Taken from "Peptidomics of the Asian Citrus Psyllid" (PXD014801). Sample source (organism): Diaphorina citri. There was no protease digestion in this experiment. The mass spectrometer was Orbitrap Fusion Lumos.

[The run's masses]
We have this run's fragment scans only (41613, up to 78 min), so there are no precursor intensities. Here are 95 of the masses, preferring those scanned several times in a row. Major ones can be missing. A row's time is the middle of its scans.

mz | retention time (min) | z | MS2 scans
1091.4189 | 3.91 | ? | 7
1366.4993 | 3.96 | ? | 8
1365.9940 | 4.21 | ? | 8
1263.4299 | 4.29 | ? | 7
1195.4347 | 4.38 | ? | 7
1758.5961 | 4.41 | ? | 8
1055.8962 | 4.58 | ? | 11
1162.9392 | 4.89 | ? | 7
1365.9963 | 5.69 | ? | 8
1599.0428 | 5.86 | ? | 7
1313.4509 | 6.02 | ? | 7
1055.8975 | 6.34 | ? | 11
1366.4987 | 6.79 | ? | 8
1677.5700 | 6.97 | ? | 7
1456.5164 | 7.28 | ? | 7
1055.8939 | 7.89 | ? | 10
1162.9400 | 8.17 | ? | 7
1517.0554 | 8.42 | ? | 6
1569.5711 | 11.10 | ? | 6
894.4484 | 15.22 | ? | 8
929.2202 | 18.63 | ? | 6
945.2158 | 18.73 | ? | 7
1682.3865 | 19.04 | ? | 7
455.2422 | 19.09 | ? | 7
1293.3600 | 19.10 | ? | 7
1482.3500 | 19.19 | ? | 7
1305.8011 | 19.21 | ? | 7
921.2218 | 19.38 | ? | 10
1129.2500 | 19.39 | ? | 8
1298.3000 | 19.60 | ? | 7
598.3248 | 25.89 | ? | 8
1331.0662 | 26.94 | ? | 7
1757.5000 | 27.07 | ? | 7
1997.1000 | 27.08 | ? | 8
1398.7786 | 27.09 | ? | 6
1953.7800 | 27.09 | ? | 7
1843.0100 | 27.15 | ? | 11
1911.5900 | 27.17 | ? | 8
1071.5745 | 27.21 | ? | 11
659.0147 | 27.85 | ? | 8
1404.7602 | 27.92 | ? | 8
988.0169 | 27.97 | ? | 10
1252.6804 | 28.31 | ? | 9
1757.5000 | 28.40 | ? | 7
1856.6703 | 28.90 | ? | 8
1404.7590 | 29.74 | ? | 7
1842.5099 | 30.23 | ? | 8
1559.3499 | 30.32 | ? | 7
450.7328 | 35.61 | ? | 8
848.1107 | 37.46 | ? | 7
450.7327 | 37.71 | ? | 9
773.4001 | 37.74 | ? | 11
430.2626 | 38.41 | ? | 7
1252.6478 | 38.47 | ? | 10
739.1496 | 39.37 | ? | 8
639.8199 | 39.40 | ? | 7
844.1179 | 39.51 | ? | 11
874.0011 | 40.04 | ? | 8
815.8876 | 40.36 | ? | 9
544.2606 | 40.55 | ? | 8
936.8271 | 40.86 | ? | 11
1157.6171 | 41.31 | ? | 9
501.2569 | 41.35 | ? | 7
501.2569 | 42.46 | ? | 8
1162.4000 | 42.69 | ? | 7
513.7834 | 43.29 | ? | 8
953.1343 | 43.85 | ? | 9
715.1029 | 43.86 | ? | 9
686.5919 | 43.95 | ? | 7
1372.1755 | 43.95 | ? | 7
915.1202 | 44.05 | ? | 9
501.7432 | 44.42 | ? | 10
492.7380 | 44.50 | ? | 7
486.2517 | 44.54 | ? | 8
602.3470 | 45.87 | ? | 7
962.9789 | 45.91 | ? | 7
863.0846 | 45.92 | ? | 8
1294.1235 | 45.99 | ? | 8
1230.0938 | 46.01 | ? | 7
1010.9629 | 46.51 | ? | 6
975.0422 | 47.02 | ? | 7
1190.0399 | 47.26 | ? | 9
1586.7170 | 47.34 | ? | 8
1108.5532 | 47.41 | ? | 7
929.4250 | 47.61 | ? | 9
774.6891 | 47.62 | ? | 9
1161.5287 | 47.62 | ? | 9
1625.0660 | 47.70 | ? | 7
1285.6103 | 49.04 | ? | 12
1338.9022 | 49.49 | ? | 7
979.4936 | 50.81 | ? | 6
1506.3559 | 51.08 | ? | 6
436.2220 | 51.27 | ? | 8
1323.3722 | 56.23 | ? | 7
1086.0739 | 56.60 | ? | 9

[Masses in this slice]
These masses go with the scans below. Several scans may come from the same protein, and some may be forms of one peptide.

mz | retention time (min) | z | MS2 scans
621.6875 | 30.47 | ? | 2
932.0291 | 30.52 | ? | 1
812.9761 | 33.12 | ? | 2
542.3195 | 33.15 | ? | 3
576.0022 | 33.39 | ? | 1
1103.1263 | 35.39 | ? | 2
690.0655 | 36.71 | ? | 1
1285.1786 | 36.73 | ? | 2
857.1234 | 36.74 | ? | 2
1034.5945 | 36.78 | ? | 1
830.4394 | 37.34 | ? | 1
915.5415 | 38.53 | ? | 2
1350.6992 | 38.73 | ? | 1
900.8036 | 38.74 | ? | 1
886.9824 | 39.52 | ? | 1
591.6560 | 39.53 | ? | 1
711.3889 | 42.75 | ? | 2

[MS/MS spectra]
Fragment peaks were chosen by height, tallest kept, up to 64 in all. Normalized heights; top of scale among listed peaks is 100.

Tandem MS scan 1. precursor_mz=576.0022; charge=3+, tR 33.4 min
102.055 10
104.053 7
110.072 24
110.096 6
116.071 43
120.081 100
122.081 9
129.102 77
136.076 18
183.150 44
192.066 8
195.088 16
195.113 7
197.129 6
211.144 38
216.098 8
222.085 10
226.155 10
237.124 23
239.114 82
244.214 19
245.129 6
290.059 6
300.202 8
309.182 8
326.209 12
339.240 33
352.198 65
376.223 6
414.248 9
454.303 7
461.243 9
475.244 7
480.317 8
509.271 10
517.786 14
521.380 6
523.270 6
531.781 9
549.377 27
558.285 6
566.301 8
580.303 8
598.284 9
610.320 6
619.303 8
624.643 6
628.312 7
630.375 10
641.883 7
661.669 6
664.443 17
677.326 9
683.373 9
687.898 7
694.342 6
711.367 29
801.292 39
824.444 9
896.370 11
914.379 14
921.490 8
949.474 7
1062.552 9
Peptide call: THIPKENELPIKPIP
Reliability: 0.99
Explained peaks: {"102.055": "immonium E", "110.072": "immonium H", "116.071": "y1", "211.144": "y2-H2O", "239.114": "b2", "326.209": "y3", "339.240": "internal IPK", "352.198": "b3", "454.303": "y4", "475.244": "b8²⁺", "523.270": "b9-NH3²⁺", "531.781": "b9²⁺", "549.377": "internal PIKPI", "580.303": "b10²⁺", "598.284": "internal PKENE", "630.375": "y11-H2O²⁺", "664.443": "y6", "687.898": "y12²⁺", "711.367": "internal PKENEL", "949.474": "b8", "1062.552": "b9"}

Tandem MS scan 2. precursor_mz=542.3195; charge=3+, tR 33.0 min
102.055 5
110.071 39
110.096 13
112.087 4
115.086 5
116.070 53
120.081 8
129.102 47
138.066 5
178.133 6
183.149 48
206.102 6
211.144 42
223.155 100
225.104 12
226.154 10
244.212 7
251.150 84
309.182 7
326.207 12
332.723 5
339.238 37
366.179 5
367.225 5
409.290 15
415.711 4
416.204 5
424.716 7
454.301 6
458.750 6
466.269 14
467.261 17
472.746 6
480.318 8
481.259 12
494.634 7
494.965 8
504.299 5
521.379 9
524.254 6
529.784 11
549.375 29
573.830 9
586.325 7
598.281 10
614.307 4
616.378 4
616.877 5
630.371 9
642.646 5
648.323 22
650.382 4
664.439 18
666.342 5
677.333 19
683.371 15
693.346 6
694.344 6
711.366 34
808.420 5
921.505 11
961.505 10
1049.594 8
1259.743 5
Against scan 1, the neutral mass is about 101.05 Da lighter. Recurring here: scan 1's y1, y3, y4 and y6. Moved by the same mass, divided by the ion's charge: that scan's b3 to 251.150 (b2 here), b8²⁺ to 424.716 (b7²⁺ here), b9 to 961.505 (b8 here), b9²⁺ to 481.259 (b8²⁺ here), b10²⁺ to 529.784 (b9²⁺ here).
Peptide call: HIPKENELPIKPIP
Reliability: 0.99
Explained peaks: {"102.055": "immonium E", "110.071": "immonium H", "116.070": "y1", "211.144": "y2-H2O", "223.155": "a2", "226.154": "internal PK", "251.150": "b2", "326.207": "y3", "332.723": "y6²⁺", "339.238": "internal IPK", "415.711": "b7-H2O²⁺", "416.204": "b7-NH3²⁺", "424.716": "b7²⁺", "454.301": "y4", "472.746": "b8-NH3²⁺", "481.259": "b8²⁺", "529.784": "b9²⁺", "549.375": "internal PIKPI", "586.325": "b10²⁺", "598.281": "internal PKENE", "630.371": "y11-H2O²⁺", "664.439": "y6", "711.366": "internal PKENEL", "961.505": "b8", "1259.743": "y11-H2O"}

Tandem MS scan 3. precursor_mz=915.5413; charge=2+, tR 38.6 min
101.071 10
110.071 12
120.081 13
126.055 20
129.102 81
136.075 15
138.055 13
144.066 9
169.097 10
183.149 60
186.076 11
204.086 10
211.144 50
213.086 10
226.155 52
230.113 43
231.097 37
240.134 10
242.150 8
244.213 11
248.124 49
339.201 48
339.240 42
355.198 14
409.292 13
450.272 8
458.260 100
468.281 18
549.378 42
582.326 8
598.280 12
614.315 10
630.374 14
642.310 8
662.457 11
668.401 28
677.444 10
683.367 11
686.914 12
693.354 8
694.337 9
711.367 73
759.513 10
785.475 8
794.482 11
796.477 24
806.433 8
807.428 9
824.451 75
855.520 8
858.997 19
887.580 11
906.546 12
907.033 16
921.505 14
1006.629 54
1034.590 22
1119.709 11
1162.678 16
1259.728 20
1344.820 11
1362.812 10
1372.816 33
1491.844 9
Peptide call: IPKENELPIKPIPIQT
Reliability: 0.99
Explained peaks: {"101.071": "immonium Q", "183.149": "a2", "211.144": "b2", "226.155": "internal PK", "230.113": "y2-H2O", "231.097": "y2-NH3", "242.150": "internal IQ", "248.124": "y2", "339.201": "internal PIQ", "339.240": "b3", "355.198": "internal PKE", "450.272": "b4-H2O", "458.260": "y4", "468.281": "b4", "549.378": "internal PIKPI", "582.326": "b5", "598.280": "internal PKENE", "630.374": "b11²⁺", "668.401": "y6", "683.367": "a6", "686.914": "b12²⁺", "693.354": "b6-H2O", "694.337": "b6-NH3", "711.367": "b6", "806.433": "b7-H2O", "807.428": "b7-NH3", "824.451": "b7", "858.997": "y15²⁺", "906.546": "p-H2O²⁺", "907.033": "p-NH3²⁺", "921.505": "b8", "1006.629": "y9", "1034.590": "b9", "1119.709": "y10", "1162.678": "b10", "1259.728": "b11", "1344.820": "a12", "1362.812": "y12", "1372.816": "b12", "1491.844": "y13"}

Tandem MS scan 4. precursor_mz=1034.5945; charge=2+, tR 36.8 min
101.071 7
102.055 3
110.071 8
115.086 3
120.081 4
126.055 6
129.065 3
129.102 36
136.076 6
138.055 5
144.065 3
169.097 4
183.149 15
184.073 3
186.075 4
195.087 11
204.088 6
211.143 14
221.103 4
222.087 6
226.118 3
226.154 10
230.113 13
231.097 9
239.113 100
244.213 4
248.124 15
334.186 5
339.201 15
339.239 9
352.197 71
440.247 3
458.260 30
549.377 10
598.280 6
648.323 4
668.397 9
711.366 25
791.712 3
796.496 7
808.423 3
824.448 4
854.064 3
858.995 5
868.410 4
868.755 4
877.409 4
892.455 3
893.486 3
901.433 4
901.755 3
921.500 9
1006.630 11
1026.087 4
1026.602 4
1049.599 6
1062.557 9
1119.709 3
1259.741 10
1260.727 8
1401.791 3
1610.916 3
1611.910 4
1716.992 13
Compared with scan 3, the neutral mass is about 238.11 Da heavier. Shared peaks include that scan's y2, y4, y6, y9, y10 and y15²⁺. Shifted by that mass: scan 3's b7 to 1062.557 (b9 here), b12 to 1610.916 (b14 here).
Peptide call: THIPKENELPIKPIPIQT
Reliability: 0.90
Explained peaks: {"101.071": "immonium Q", "102.055": "y1-H2O", "110.071": "immonium H", "183.149": "internal IP-CO", "211.143": "internal IP", "221.103": "b2-H2O", "226.154": "internal PK", "230.113": "y2-H2O", "231.097": "y2-NH3", "239.113": "b2", "248.124": "y2", "334.186": "b3-H2O", "339.201": "internal PIQ", "339.239": "internal IPK", "352.197": "b3", "440.247": "y4-H2O", "458.260": "y4", "549.377": "internal PIKPI", "598.280": "internal PKENE", "668.397": "y6", "711.366": "internal PKENEL", "796.496": "y7", "858.995": "y15²⁺", "1006.630": "y9", "1026.087": "p-NH3²⁺", "1062.557": "b9", "1119.709": "y10", "1610.916": "b14", "1611.910": "b14+i", "1716.992": "y15"}

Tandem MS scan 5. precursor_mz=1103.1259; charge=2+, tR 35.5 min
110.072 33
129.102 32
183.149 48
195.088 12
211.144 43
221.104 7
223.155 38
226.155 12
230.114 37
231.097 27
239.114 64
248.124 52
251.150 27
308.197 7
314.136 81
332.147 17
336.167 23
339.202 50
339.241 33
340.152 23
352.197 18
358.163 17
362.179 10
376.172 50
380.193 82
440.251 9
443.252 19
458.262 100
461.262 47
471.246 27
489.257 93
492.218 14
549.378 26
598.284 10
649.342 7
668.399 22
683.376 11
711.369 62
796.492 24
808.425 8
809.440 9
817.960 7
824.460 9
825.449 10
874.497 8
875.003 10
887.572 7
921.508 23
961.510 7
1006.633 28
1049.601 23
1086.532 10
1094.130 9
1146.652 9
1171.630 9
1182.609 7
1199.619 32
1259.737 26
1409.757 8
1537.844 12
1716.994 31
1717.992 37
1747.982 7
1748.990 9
Relative to scan 4, this peptide measures about 137.06 Da heavier. The peaks in common include scan 4's y2, y4, y6, y7, y9 and y15. Shifted by that mass: that scan's b2 to 376.172 (b3 here), b3 to 489.257 (b4 here), b9 to 1199.619 (b10 here), b14 to 1747.982 (b15 here).
Peptide call: HTHIPKENELPIKPIPIQT
Reliability: 0.99
Explained peaks: {"110.072": "immonium H", "183.149": "internal IP-CO", "211.144": "internal IP", "221.104": "b2-H2O", "223.155": "internal HI-CO", "226.155": "internal PK", "230.114": "y2-H2O", "231.097": "y2-NH3", "239.114": "b2", "248.124": "y2", "251.150": "internal HI", "308.197": "internal PIP", "339.202": "internal PIQ", "339.241": "internal IPK", "352.197": "internal THI", "358.163": "b3-H2O", "376.172": "b3", "440.251": "y4-H2O", "458.262": "y4", "461.262": "a4", "471.246": "b4-H2O", "489.257": "b4", "549.378": "internal PIKPI", "598.284": "internal PKENE", "668.399": "y6", "711.369": "internal PKENEL", "796.492": "y7", "809.440": "b14-NH3²⁺", "817.960": "b14²⁺", "874.497": "b15²⁺", "875.003": "b15²⁺+i", "1006.633": "y9", "1086.532": "b9", "1171.630": "a10", "1199.619": "b10", "1409.757": "b12", "1537.844": "b13", "1716.994": "y15", "1717.992": "y15+i", "1747.982": "b15", "1748.990": "b15+i"}

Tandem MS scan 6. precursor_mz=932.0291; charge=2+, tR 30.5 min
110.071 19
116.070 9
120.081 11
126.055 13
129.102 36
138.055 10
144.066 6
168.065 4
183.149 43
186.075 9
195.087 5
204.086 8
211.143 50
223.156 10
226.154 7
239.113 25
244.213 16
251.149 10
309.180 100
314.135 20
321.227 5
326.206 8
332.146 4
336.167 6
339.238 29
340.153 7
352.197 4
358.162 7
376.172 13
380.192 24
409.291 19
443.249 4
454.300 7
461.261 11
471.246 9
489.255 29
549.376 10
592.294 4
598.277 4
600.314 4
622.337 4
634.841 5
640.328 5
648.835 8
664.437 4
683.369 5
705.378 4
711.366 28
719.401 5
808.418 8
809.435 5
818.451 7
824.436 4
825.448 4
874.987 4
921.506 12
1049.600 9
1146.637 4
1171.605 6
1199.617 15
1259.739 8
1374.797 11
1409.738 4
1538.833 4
Against scan 1, this peptide measures about 137.06 Da heavier. Shared peaks include scan 1's y1, y3, y4 and y6. Shifted by that mass, divided by the ion's charge: scan 1's b2 to 376.172 (b3 here), b3 to 489.255 (b4 here), b9 to 1199.617 (b10 here), b9²⁺ to 600.314 (b10²⁺ here), b10²⁺ to 648.835 (b11²⁺ here).
Peptide call: HTHIPKENELPIKPIP
Reliability: 0.99
Explained peaks: {"110.071": "immonium H", "116.070": "y1", "211.143": "y2-H2O", "239.113": "b2", "326.206": "y3", "339.238": "internal IPK", "352.197": "internal THI", "358.162": "b3-H2O", "376.172": "b3", "454.300": "y4", "461.261": "a4", "471.246": "b4-H2O", "489.255": "b4", "549.376": "internal PIKPI", "598.277": "internal PKENE", "600.314": "b10²⁺", "640.328": "b11-NH3²⁺", "648.835": "b11²⁺", "664.437": "y6", "705.378": "b12²⁺", "711.366": "internal PKENEL", "809.435": "b14-NH3²⁺", "1199.617": "b10", "1259.739": "y11-H2O", "1374.797": "y12", "1409.738": "b12"}

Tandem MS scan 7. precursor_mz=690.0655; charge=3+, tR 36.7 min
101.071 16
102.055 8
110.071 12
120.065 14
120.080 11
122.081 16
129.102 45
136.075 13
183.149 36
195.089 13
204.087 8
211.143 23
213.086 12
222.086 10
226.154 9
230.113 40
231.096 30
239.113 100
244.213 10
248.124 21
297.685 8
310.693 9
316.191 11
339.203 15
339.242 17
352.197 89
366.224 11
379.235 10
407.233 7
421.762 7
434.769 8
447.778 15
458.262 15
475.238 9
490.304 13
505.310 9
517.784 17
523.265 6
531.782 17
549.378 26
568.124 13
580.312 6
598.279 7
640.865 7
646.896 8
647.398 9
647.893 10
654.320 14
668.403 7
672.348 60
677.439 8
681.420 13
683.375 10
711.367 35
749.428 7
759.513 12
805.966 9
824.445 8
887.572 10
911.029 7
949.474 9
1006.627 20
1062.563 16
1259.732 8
The same neutral mass as scan 4, in a different charge state and at about the same time. Recurring here: scan 4's b2, b3, b9, y2, y4, y6 and y9.
Peptide call: THIPKENELPIKPIPIQT
Reliability: 0.99
Explained peaks: {"101.071": "immonium Q", "102.055": "y1-H2O", "110.071": "immonium H", "120.065": "y1", "183.149": "internal IP-CO", "211.143": "internal IP", "226.154": "internal PK", "230.113": "y2-H2O", "231.096": "y2-NH3", "239.113": "b2", "248.124": "y2", "339.203": "internal PIQ", "352.197": "b3", "458.262": "y4", "475.238": "b8²⁺", "523.265": "b9-NH3²⁺", "531.782": "b9²⁺", "549.378": "internal PIKPI", "580.312": "b10²⁺", "598.279": "internal PKENE", "668.403": "y6", "711.367": "internal PKENEL", "749.428": "b13²⁺", "805.966": "b14²⁺", "911.029": "b16²⁺", "949.474": "b8", "1006.627": "y9", "1062.563": "b9"}

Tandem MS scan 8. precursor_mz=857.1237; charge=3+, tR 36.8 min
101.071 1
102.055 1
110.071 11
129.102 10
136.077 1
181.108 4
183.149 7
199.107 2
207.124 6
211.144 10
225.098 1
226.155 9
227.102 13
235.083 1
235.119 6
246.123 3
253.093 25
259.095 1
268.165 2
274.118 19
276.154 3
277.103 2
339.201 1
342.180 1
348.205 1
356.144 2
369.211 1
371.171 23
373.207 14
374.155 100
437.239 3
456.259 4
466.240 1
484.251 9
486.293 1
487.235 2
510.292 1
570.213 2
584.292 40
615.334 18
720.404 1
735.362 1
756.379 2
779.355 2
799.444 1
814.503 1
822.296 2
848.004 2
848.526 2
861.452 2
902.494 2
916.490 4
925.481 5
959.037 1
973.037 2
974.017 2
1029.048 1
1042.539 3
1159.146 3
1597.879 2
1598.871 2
Peptide call: HDPNENDLPIRPIPIQPHIPKE
Reliability: 0.90
Explained peaks: {"101.071": "immonium Q", "102.055": "immonium E", "110.071": "immonium H", "225.098": "a2", "235.083": "b2-H2O", "253.093": "b2", "276.154": "y2", "373.207": "y3", "486.293": "y4", "720.404": "y6", "756.379": "b13²⁺", "822.296": "b7", "861.452": "b15²⁺", "916.490": "b16-H2O²⁺", "925.481": "b16²⁺", "974.017": "b17²⁺", "1042.539": "b18²⁺", "1159.146": "y20²⁺"}

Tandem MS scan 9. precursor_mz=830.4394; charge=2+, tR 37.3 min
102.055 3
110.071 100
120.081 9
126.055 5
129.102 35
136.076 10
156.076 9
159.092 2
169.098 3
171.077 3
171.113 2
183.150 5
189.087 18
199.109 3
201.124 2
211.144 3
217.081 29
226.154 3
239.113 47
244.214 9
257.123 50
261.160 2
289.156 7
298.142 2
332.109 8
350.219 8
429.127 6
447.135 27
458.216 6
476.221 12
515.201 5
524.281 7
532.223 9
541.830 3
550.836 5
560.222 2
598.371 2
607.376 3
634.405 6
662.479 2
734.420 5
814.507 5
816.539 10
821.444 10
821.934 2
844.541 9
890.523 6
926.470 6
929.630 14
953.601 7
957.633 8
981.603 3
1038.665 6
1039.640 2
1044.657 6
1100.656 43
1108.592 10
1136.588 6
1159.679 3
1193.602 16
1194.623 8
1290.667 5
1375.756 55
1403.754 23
Peptide call: SEDDLPIRPIGPIHT
Reliability: 0.99
Explained peaks: {"102.055": "y1-H2O", "110.071": "immonium H", "171.113": "internal IG", "183.150": "internal LP-CO", "189.087": "a2", "211.144": "internal LP", "217.081": "b2", "239.113": "y2-H2O", "257.123": "y2", "332.109": "b3", "429.127": "b4-H2O", "447.135": "b4", "524.281": "y5", "532.223": "a5", "541.830": "y10-H2O²⁺", "550.836": "y10²⁺", "560.222": "b5", "598.371": "y11-H2O²⁺", "607.376": "y11²⁺", "634.405": "internal PIRPIG", "734.420": "y7", "821.444": "p-H2O²⁺", "821.934": "p-NH3²⁺", "890.523": "y8", "926.470": "b8", "1100.656": "y10", "1108.592": "a10", "1136.588": "b10", "1193.602": "b11", "1290.667": "b12", "1375.756": "a13", "1403.754": "b13"}

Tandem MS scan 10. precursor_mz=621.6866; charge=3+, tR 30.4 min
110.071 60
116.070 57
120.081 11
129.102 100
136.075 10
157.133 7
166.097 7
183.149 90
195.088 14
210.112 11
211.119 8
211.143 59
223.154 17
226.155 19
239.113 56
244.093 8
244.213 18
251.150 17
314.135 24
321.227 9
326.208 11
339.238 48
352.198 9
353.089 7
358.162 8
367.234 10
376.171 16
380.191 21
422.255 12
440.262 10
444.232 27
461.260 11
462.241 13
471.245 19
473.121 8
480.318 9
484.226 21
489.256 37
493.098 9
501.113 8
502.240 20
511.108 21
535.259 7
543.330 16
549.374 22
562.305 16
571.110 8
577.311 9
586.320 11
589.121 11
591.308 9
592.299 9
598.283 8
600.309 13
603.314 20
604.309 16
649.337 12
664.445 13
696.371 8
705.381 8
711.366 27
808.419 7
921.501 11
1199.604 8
The same neutral mass as scan 6, at another charge and at about the same time. Recurring here: scan 6's b3, b4, b10, b10²⁺, b12²⁺, y1, y3 and y6.
Peptide call: HTHIPKENELPIKPIP
Reliability: 0.99
Explained peaks: {"110.071": "immonium H", "116.070": "y1", "211.119": "a2", "211.143": "y2-H2O", "239.113": "b2", "326.208": "y3", "339.238": "internal IPK", "352.198": "internal THI", "358.162": "b3-H2O", "376.171": "b3", "461.260": "a4", "471.245": "b4-H2O", "489.256": "b4", "535.259": "b9-NH3²⁺", "549.374": "internal PIKPI", "586.320": "b5", "591.308": "b10-H2O²⁺", "598.283": "internal PKENE", "600.309": "b10²⁺", "664.445": "y6", "696.371": "b12-H2O²⁺", "705.381": "b12²⁺", "711.366": "internal PKENEL", "1199.604": "b10"}

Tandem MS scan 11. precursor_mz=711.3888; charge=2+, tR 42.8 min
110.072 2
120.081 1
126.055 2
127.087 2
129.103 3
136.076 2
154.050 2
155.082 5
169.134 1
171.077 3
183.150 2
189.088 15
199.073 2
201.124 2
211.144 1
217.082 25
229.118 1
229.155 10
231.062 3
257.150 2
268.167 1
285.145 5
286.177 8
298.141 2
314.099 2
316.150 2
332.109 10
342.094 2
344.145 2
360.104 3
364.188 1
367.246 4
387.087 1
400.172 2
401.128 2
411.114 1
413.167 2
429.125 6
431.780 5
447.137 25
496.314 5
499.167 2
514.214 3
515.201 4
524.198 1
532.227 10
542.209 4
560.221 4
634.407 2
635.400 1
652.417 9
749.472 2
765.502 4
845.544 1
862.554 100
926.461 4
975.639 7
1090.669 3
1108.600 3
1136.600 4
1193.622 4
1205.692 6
Against scan 9, this peptide measures about 238.10 Da lighter. The peaks in common include scan 9's b2, b3, b4, b5, b8, b10 and b11. Shifted by that mass, divided by the ion's charge: that scan's y5 to 286.177 (y3 here), y7 to 496.314 (y5 here), y8 to 652.417 (y6 here), y10 to 862.554 (y8 here), y10²⁺ to 431.780 (y8²⁺ here).
Peptide call: SEDDLPIRPIGPI
Reliability: 0.99
Explained peaks: {"127.087": "internal GP-CO", "155.082": "internal GP", "189.088": "a2", "199.073": "b2-H2O", "201.124": "internal DL-CO", "211.144": "y2-H2O", "217.082": "b2", "229.118": "internal DL", "229.155": "y2", "231.062": "internal DD", "268.167": "y3-H2O", "286.177": "y3", "314.099": "b3-H2O", "332.109": "b3", "342.094": "internal EDD-H2O", "344.145": "internal DDL", "360.104": "internal EDD", "367.246": "internal PIR", "429.125": "b4-H2O", "431.780": "y8²⁺", "447.137": "b4", "496.314": "y5", "532.227": "a5", "542.209": "b5-H2O", "560.221": "b5", "634.407": "internal PIRPIG", "652.417": "y6", "765.502": "y7", "862.554": "y8", "926.461": "b8", "975.639": "y9", "1090.669": "y10", "1108.600": "a10", "1136.600": "b10", "1193.622": "b11", "1205.692": "y11"}

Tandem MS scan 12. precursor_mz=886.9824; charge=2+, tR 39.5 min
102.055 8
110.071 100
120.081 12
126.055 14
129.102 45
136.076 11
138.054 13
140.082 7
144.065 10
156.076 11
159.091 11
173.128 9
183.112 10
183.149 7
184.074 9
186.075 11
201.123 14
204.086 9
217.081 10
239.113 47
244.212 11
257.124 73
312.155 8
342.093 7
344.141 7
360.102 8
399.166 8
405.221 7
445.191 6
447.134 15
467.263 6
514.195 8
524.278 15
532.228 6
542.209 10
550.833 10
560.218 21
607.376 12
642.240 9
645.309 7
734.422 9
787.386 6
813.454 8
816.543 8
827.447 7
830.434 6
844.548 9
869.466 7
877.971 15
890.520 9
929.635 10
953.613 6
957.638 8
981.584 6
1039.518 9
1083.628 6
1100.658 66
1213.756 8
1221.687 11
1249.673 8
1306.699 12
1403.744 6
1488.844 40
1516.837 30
Compared with scan 9, the neutral mass is about 113.09 Da heavier. Shared peaks include that scan's y2, y5, y7, y8, y10, y10²⁺ and y11²⁺. Shifted by that mass: that scan's b3 to 445.191 (b4 here), b4 to 560.218 (b5 here), b10 to 1249.673 (b11 here), b11 to 1306.699 (b12 here), b12 to 1403.744 (b13 here).
Peptide call: LSEDDLPIRPIGPIHT
Reliability: 0.99
Explained peaks: {"102.055": "y1-H2O", "110.071": "immonium H", "173.128": "a2", "183.112": "b2-H2O", "201.123": "b2", "217.081": "internal SE", "239.113": "y2-H2O", "257.124": "y2", "312.155": "b3-H2O", "342.093": "internal EDD-H2O", "360.102": "internal EDD", "405.221": "internal GPIH", "445.191": "b4", "447.134": "internal SEDD", "467.263": "y4", "524.278": "y5", "532.228": "a5", "542.209": "b5-H2O", "550.833": "y10²⁺", "560.218": "b5", "607.376": "y11²⁺", "734.422": "y7", "827.447": "b15²⁺", "830.434": "y15²⁺", "877.971": "p-H2O²⁺", "890.520": "y8", "1083.628": "y10-NH3", "1100.658": "y10", "1213.756": "y11", "1221.687": "a11", "1249.673": "b11", "1306.699": "b12", "1403.744": "b13", "1488.844": "a14", "1516.837": "b14"}

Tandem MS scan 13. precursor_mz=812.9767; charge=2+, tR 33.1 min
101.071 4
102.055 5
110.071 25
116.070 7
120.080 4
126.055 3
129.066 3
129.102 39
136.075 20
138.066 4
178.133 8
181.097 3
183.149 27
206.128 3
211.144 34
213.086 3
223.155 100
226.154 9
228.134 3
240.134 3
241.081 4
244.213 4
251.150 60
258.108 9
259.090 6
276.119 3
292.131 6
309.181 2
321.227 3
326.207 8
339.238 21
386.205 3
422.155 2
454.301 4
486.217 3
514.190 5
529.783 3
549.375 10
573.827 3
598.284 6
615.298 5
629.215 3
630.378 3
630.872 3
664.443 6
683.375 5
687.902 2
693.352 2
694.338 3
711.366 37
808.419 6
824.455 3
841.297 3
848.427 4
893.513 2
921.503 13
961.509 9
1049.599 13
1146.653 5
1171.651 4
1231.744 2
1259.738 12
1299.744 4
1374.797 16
The same neutral mass as scan 2, at another charge and at about the same time. Recurring here: scan 2's b2, b8, b9²⁺, y1, y3, y4 and y6.
Peptide call: HIPKENELPIKPIP
Reliability: 0.99
Explained peaks: {"102.055": "immonium E", "110.071": "immonium H", "116.070": "y1", "211.144": "y2-H2O", "223.155": "a2", "226.154": "internal PK", "251.150": "b2", "326.207": "y3", "339.238": "internal IPK", "454.301": "y4", "486.217": "internal ENEL", "529.783": "b9²⁺", "549.375": "internal PIKPI", "598.284": "internal PKENE", "664.443": "y6", "687.902": "y12²⁺", "711.366": "internal PKENEL", "848.427": "b7", "961.509": "b8", "1171.651": "b10", "1259.738": "y11-H2O", "1299.744": "b11", "1374.797": "y12"}

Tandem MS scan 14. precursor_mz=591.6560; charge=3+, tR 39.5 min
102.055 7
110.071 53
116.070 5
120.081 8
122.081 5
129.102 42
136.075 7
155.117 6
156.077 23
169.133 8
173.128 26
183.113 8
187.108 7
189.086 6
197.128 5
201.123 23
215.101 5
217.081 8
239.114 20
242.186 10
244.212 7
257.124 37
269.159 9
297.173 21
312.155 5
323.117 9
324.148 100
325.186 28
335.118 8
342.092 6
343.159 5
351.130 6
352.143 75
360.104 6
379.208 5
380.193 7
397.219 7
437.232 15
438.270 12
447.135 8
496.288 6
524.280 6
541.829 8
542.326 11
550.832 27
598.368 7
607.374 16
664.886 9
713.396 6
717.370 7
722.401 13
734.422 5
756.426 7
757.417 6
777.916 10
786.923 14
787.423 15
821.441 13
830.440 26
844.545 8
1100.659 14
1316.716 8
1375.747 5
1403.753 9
The same neutral mass as scan 12, in a different charge state and at about the same time. Shared peaks include scan 12's b13, y2, y5, y7, y10, y10²⁺, y11²⁺ and y15²⁺.
Peptide call: LSEDDLPIRPIGPIHT
Reliability: 0.99
Explained peaks: {"102.055": "y1-H2O", "110.071": "immonium H", "173.128": "a2", "183.113": "b2-H2O", "189.086": "internal SE-CO", "201.123": "b2", "217.081": "internal SE", "239.114": "y2-H2O", "257.124": "y2", "312.155": "b3-H2O", "342.092": "internal EDD-H2O", "360.104": "internal EDD", "447.135": "internal SEDD", "524.280": "y5", "541.829": "y10-H2O²⁺", "542.326": "y10-H2O²⁺+i", "550.832": "y10²⁺", "598.368": "y11-H2O²⁺", "607.374": "y11²⁺", "664.886": "y12²⁺", "713.396": "y13-H2O²⁺", "722.401": "y13²⁺", "734.422": "y7", "777.916": "y14-H2O²⁺", "786.923": "y14²⁺", "787.423": "y14²⁺+i", "821.441": "y15-H2O²⁺", "830.440": "y15²⁺", "1100.659": "y10", "1403.753": "b13"}

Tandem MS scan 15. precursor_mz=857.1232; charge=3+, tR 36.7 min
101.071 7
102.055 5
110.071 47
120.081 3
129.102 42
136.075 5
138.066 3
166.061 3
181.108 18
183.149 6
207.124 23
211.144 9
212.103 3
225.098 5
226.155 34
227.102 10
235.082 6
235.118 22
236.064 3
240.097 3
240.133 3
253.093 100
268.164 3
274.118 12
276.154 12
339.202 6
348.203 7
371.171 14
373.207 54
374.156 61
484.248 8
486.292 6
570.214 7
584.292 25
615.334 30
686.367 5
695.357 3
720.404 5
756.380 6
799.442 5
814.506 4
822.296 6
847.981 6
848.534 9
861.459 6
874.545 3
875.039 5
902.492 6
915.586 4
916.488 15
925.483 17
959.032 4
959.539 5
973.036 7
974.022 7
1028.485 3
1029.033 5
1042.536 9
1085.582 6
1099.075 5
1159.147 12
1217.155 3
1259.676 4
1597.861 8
The same precursor as scan 8 and at about the same time. Recurring here: that scan's b16²⁺, b17²⁺, b18²⁺, y2, y3, y4, y6 and y20²⁺.
Peptide call: HDPNENDLPIRPIPIQPHIPKE
Reliability: 0.90
Explained peaks: {"101.071": "immonium Q", "102.055": "immonium E", "110.071": "immonium H", "183.149": "internal LP-CO", "207.124": "internal PH-CO", "211.144": "internal LP", "212.103": "internal PN", "225.098": "a2", "226.155": "internal PK", "235.082": "b2-H2O", "235.118": "internal PH", "253.093": "b2", "276.154": "y2", "339.202": "internal PIQ", "348.203": "internal PHI", "373.207": "y3", "486.292": "y4", "570.214": "internal PNEND", "720.404": "y6", "756.380": "b13²⁺", "822.296": "b7", "861.459": "b15²⁺", "874.545": "y15²⁺", "875.039": "y15²⁺+i", "916.488": "b16-H2O²⁺", "925.483": "b16²⁺", "974.022": "b17²⁺", "1042.536": "b18²⁺", "1099.075": "b19²⁺", "1159.147": "y20²⁺"}

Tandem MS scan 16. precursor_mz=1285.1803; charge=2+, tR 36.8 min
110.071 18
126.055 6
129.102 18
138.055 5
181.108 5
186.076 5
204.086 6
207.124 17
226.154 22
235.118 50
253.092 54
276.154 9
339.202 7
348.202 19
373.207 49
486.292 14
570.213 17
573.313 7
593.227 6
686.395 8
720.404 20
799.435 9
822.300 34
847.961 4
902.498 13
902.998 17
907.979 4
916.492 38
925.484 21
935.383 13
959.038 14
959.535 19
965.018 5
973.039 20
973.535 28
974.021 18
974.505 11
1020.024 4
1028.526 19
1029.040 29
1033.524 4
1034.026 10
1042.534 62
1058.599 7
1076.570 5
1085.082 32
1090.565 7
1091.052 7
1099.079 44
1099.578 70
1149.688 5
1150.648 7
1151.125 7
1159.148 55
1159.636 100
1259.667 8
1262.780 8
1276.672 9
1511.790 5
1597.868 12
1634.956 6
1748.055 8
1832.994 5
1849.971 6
The same neutral mass as scan 15, at another charge and at about the same time. Shared peaks include that scan's b17²⁺, b18²⁺, b19²⁺, y2, y3, y4, y6 and y20²⁺.
Peptide call: HDPNENDLPIRPIPIQPHIPKE
Reliability: 0.90
Explained peaks: {"110.071": "immonium H", "207.124": "internal PH-CO", "226.154": "internal PK", "235.118": "internal PH", "253.092": "b2", "276.154": "y2", "339.202": "internal PIQ", "348.202": "internal PHI", "373.207": "y3", "486.292": "y4", "570.213": "internal PNEND", "573.313": "internal PIQPH", "593.227": "b5", "686.395": "internal PIQPHI", "720.404": "y6", "822.300": "b7", "925.484": "b16²⁺", "935.383": "b8", "974.021": "b17²⁺", "1033.524": "b18-H2O²⁺", "1034.026": "b18-NH3²⁺", "1042.534": "b18²⁺", "1058.599": "y9", "1090.565": "b19-NH3²⁺", "1099.079": "b19²⁺", "1099.578": "b19²⁺+i", "1159.148": "y20²⁺", "1276.672": "p-NH3²⁺", "1634.956": "y14", "1748.055": "y15", "1849.971": "b16"}

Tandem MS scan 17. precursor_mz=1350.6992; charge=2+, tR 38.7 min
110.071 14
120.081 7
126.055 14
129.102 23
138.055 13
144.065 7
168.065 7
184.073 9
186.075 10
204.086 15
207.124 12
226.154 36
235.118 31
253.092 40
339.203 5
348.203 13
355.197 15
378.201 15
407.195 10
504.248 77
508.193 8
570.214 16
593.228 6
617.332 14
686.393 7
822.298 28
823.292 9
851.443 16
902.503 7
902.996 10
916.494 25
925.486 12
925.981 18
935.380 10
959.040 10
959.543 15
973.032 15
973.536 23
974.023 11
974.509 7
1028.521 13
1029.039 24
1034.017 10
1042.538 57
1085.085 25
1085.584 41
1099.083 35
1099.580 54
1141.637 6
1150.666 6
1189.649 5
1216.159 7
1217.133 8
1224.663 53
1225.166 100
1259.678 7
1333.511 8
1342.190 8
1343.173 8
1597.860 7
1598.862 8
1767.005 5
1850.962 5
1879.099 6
Against scan 8, this peptide measures about 131.03 Da heavier. Shared peaks include that scan's b2, b7, b16²⁺ and b18²⁺. Moved by the same mass, divided by the ion's charge: that scan's y2 to 407.195 (y3 here), y3 to 504.248 (y4 here), y4 to 617.332 (y5 here), y6 to 851.443 (y7 here), y20²⁺ to 1224.663 (y21²⁺ here).
Peptide call: HDPNENDLPIRPIPIQPHIPKEM
Reliability: 0.90
Explained peaks: {"110.071": "immonium H", "253.092": "b2", "339.203": "internal PIQ", "348.203": "internal PHI", "355.197": "internal PKE", "407.195": "y3", "504.248": "y4", "570.214": "internal PNEND", "593.228": "b5", "617.332": "y5", "686.393": "internal PIQPHI", "822.298": "b7", "851.443": "y7", "925.486": "b16²⁺", "925.981": "b16²⁺+i", "935.380": "b8", "1034.017": "b18-NH3²⁺", "1042.538": "b18²⁺", "1099.083": "b19²⁺", "1099.580": "b19²⁺+i", "1189.649": "y10", "1216.159": "y21-NH3²⁺", "1224.663": "y21²⁺", "1225.166": "y21²⁺+i", "1342.190": "p-NH3²⁺", "1879.099": "y16"}

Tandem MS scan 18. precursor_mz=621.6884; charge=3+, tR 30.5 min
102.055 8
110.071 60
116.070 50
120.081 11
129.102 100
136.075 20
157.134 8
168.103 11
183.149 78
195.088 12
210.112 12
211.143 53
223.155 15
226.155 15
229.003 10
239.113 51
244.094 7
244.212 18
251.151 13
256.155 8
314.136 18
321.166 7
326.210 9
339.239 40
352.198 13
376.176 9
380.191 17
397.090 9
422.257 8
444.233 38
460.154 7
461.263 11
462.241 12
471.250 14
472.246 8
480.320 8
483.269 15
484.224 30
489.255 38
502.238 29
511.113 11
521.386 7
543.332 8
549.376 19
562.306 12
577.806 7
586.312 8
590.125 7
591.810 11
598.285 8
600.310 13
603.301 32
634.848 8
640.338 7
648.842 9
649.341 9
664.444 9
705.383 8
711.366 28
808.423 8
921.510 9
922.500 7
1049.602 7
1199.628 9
The same neutral mass as scan 6, at another charge and at about the same time. The peaks in common include that scan's b4, b10, b10²⁺, b11²⁺, b12²⁺, y1, y3 and y6.
Peptide call: HTHIPKENELPIKPIP
Reliability: 0.99
Explained peaks: {"102.055": "immonium E", "110.071": "immonium H", "116.070": "y1", "211.143": "y2-H2O", "239.113": "b2", "326.210": "y3", "339.239": "internal IPK", "352.198": "internal THI", "376.176": "b3", "461.263": "a4", "471.250": "b4-H2O", "489.255": "b4", "549.376": "internal PIKPI", "586.312": "b5", "591.810": "b10-NH3²⁺", "598.285": "internal PKENE", "600.310": "b10²⁺", "648.842": "b11²⁺", "649.341": "b11²⁺+i", "664.444": "y6", "705.383": "b12²⁺", "711.366": "internal PKENEL", "1199.628": "b10"}

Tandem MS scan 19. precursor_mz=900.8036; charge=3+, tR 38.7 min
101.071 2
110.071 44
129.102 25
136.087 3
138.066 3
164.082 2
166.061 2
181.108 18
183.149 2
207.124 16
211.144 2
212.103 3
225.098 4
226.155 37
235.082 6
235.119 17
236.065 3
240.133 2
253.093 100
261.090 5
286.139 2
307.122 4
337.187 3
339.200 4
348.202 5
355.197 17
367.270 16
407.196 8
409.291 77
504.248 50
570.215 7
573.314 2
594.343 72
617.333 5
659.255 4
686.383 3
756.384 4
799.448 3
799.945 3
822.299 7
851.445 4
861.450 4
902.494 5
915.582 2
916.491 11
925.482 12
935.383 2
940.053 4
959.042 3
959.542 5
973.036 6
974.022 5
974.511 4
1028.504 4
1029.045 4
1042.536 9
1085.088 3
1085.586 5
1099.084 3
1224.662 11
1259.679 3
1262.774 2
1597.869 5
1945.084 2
Same neutral mass as scan 17, at another charge and at about the same time. Recurring here: that scan's b16²⁺, b18²⁺, b19²⁺, y3, y4, y5, y7 and y21²⁺.
Peptide call: HDPNENDLPIRPIPIQPHIPKEM
Reliability: 0.90
Explained peaks: {"101.071": "immonium Q", "110.071": "immonium H", "183.149": "internal LP-CO", "207.124": "internal PH-CO", "211.144": "internal LP", "212.103": "internal PN", "225.098": "a2", "226.155": "internal PK", "235.082": "b2-H2O", "235.119": "internal PH", "253.093": "b2", "261.090": "y2-H2O", "337.187": "internal PKE-H2O", "339.200": "internal PIQ", "348.202": "internal PHI", "355.197": "internal PKE", "407.196": "y3", "504.248": "y4", "570.215": "internal PNEND", "573.314": "internal PIQPH", "617.333": "y5", "756.384": "b13²⁺", "822.299": "b7", "851.445": "y7", "861.450": "b15²⁺", "925.482": "b16²⁺", "935.383": "b8", "940.053": "y16²⁺", "1042.536": "b18²⁺", "1099.084": "b19²⁺", "1224.662": "y21²⁺"}

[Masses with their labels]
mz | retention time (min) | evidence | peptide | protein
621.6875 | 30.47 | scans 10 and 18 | HTHIPKENELPIKPIP | Uncharacterized protein LOC103510411 isoform X1 (A0A1S4ED84)
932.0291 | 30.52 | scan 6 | HTHIPKENELPIKPIP | Uncharacterized protein LOC103510411 isoform X1 (A0A1S4ED84)
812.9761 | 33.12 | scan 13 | HIPKENELPIKPIP | Uncharacterized protein LOC103510411 isoform X1 (A0A1S4ED84)
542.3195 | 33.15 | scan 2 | HIPKENELPIKPIP | Uncharacterized protein LOC103510411 isoform X1 (A0A1S4ED84)
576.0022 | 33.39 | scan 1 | THIPKENELPIKPIP | Uncharacterized protein LOC103510411 isoform X1 (A0A1S4ED84)
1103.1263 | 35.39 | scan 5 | HTHIPKENELPIKPIPIQT | Uncharacterized protein LOC103510411 isoform X1 (A0A1S4ED84)
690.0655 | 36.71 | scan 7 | THIPKENELPIKPIPIQT | Uncharacterized protein LOC103510411 isoform X1 (A0A1S4ED84)
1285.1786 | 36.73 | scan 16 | HDPNENDLPIRPIPIQPHIPKE | Uncharacterized protein LOC103510411 isoform X1 (A0A1S4ED84)
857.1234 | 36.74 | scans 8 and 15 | HDPNENDLPIRPIPIQPHIPKE | Uncharacterized protein LOC103510411 isoform X1 (A0A1S4ED84)
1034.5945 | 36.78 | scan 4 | THIPKENELPIKPIPIQT | Uncharacterized protein LOC103510411 isoform X1 (A0A1S4ED84)
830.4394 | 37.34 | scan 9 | SEDDLPIRPIGPIHT | Uncharacterized protein LOC103510411 isoform X1 (A0A1S4ED84)
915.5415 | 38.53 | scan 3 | IPKENELPIKPIPIQT | Uncharacterized protein LOC103510411 isoform X1 (A0A1S4ED84)
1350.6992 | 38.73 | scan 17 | HDPNENDLPIRPIPIQPHIPKEM | Uncharacterized protein LOC103510411 isoform X1 (A0A1S4ED84)
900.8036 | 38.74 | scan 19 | HDPNENDLPIRPIPIQPHIPKEM | Uncharacterized protein LOC103510411 isoform X1 (A0A1S4ED84)
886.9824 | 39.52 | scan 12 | LSEDDLPIRPIGPIHT | Uncharacterized protein LOC103510411 isoform X1 (A0A1S4ED84)
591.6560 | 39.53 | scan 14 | LSEDDLPIRPIGPIHT | Uncharacterized protein LOC103510411 isoform X1 (A0A1S4ED84)
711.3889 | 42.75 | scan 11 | SEDDLPIRPIGPI | Uncharacterized protein LOC103510411 isoform X1 (A0A1S4ED84)

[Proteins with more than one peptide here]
- Scans 1, 2, 3, 4, 5, 6, 7, 8, 9, 10, 11, 12, 13, 14, 15, 16, 17, 18 and 19: 11 peptides of Uncharacterized protein LOC103510411 isoform X1 (LOC103510411, A0A1S4ED84). These scans cover residues 128-183 of its 271 residues.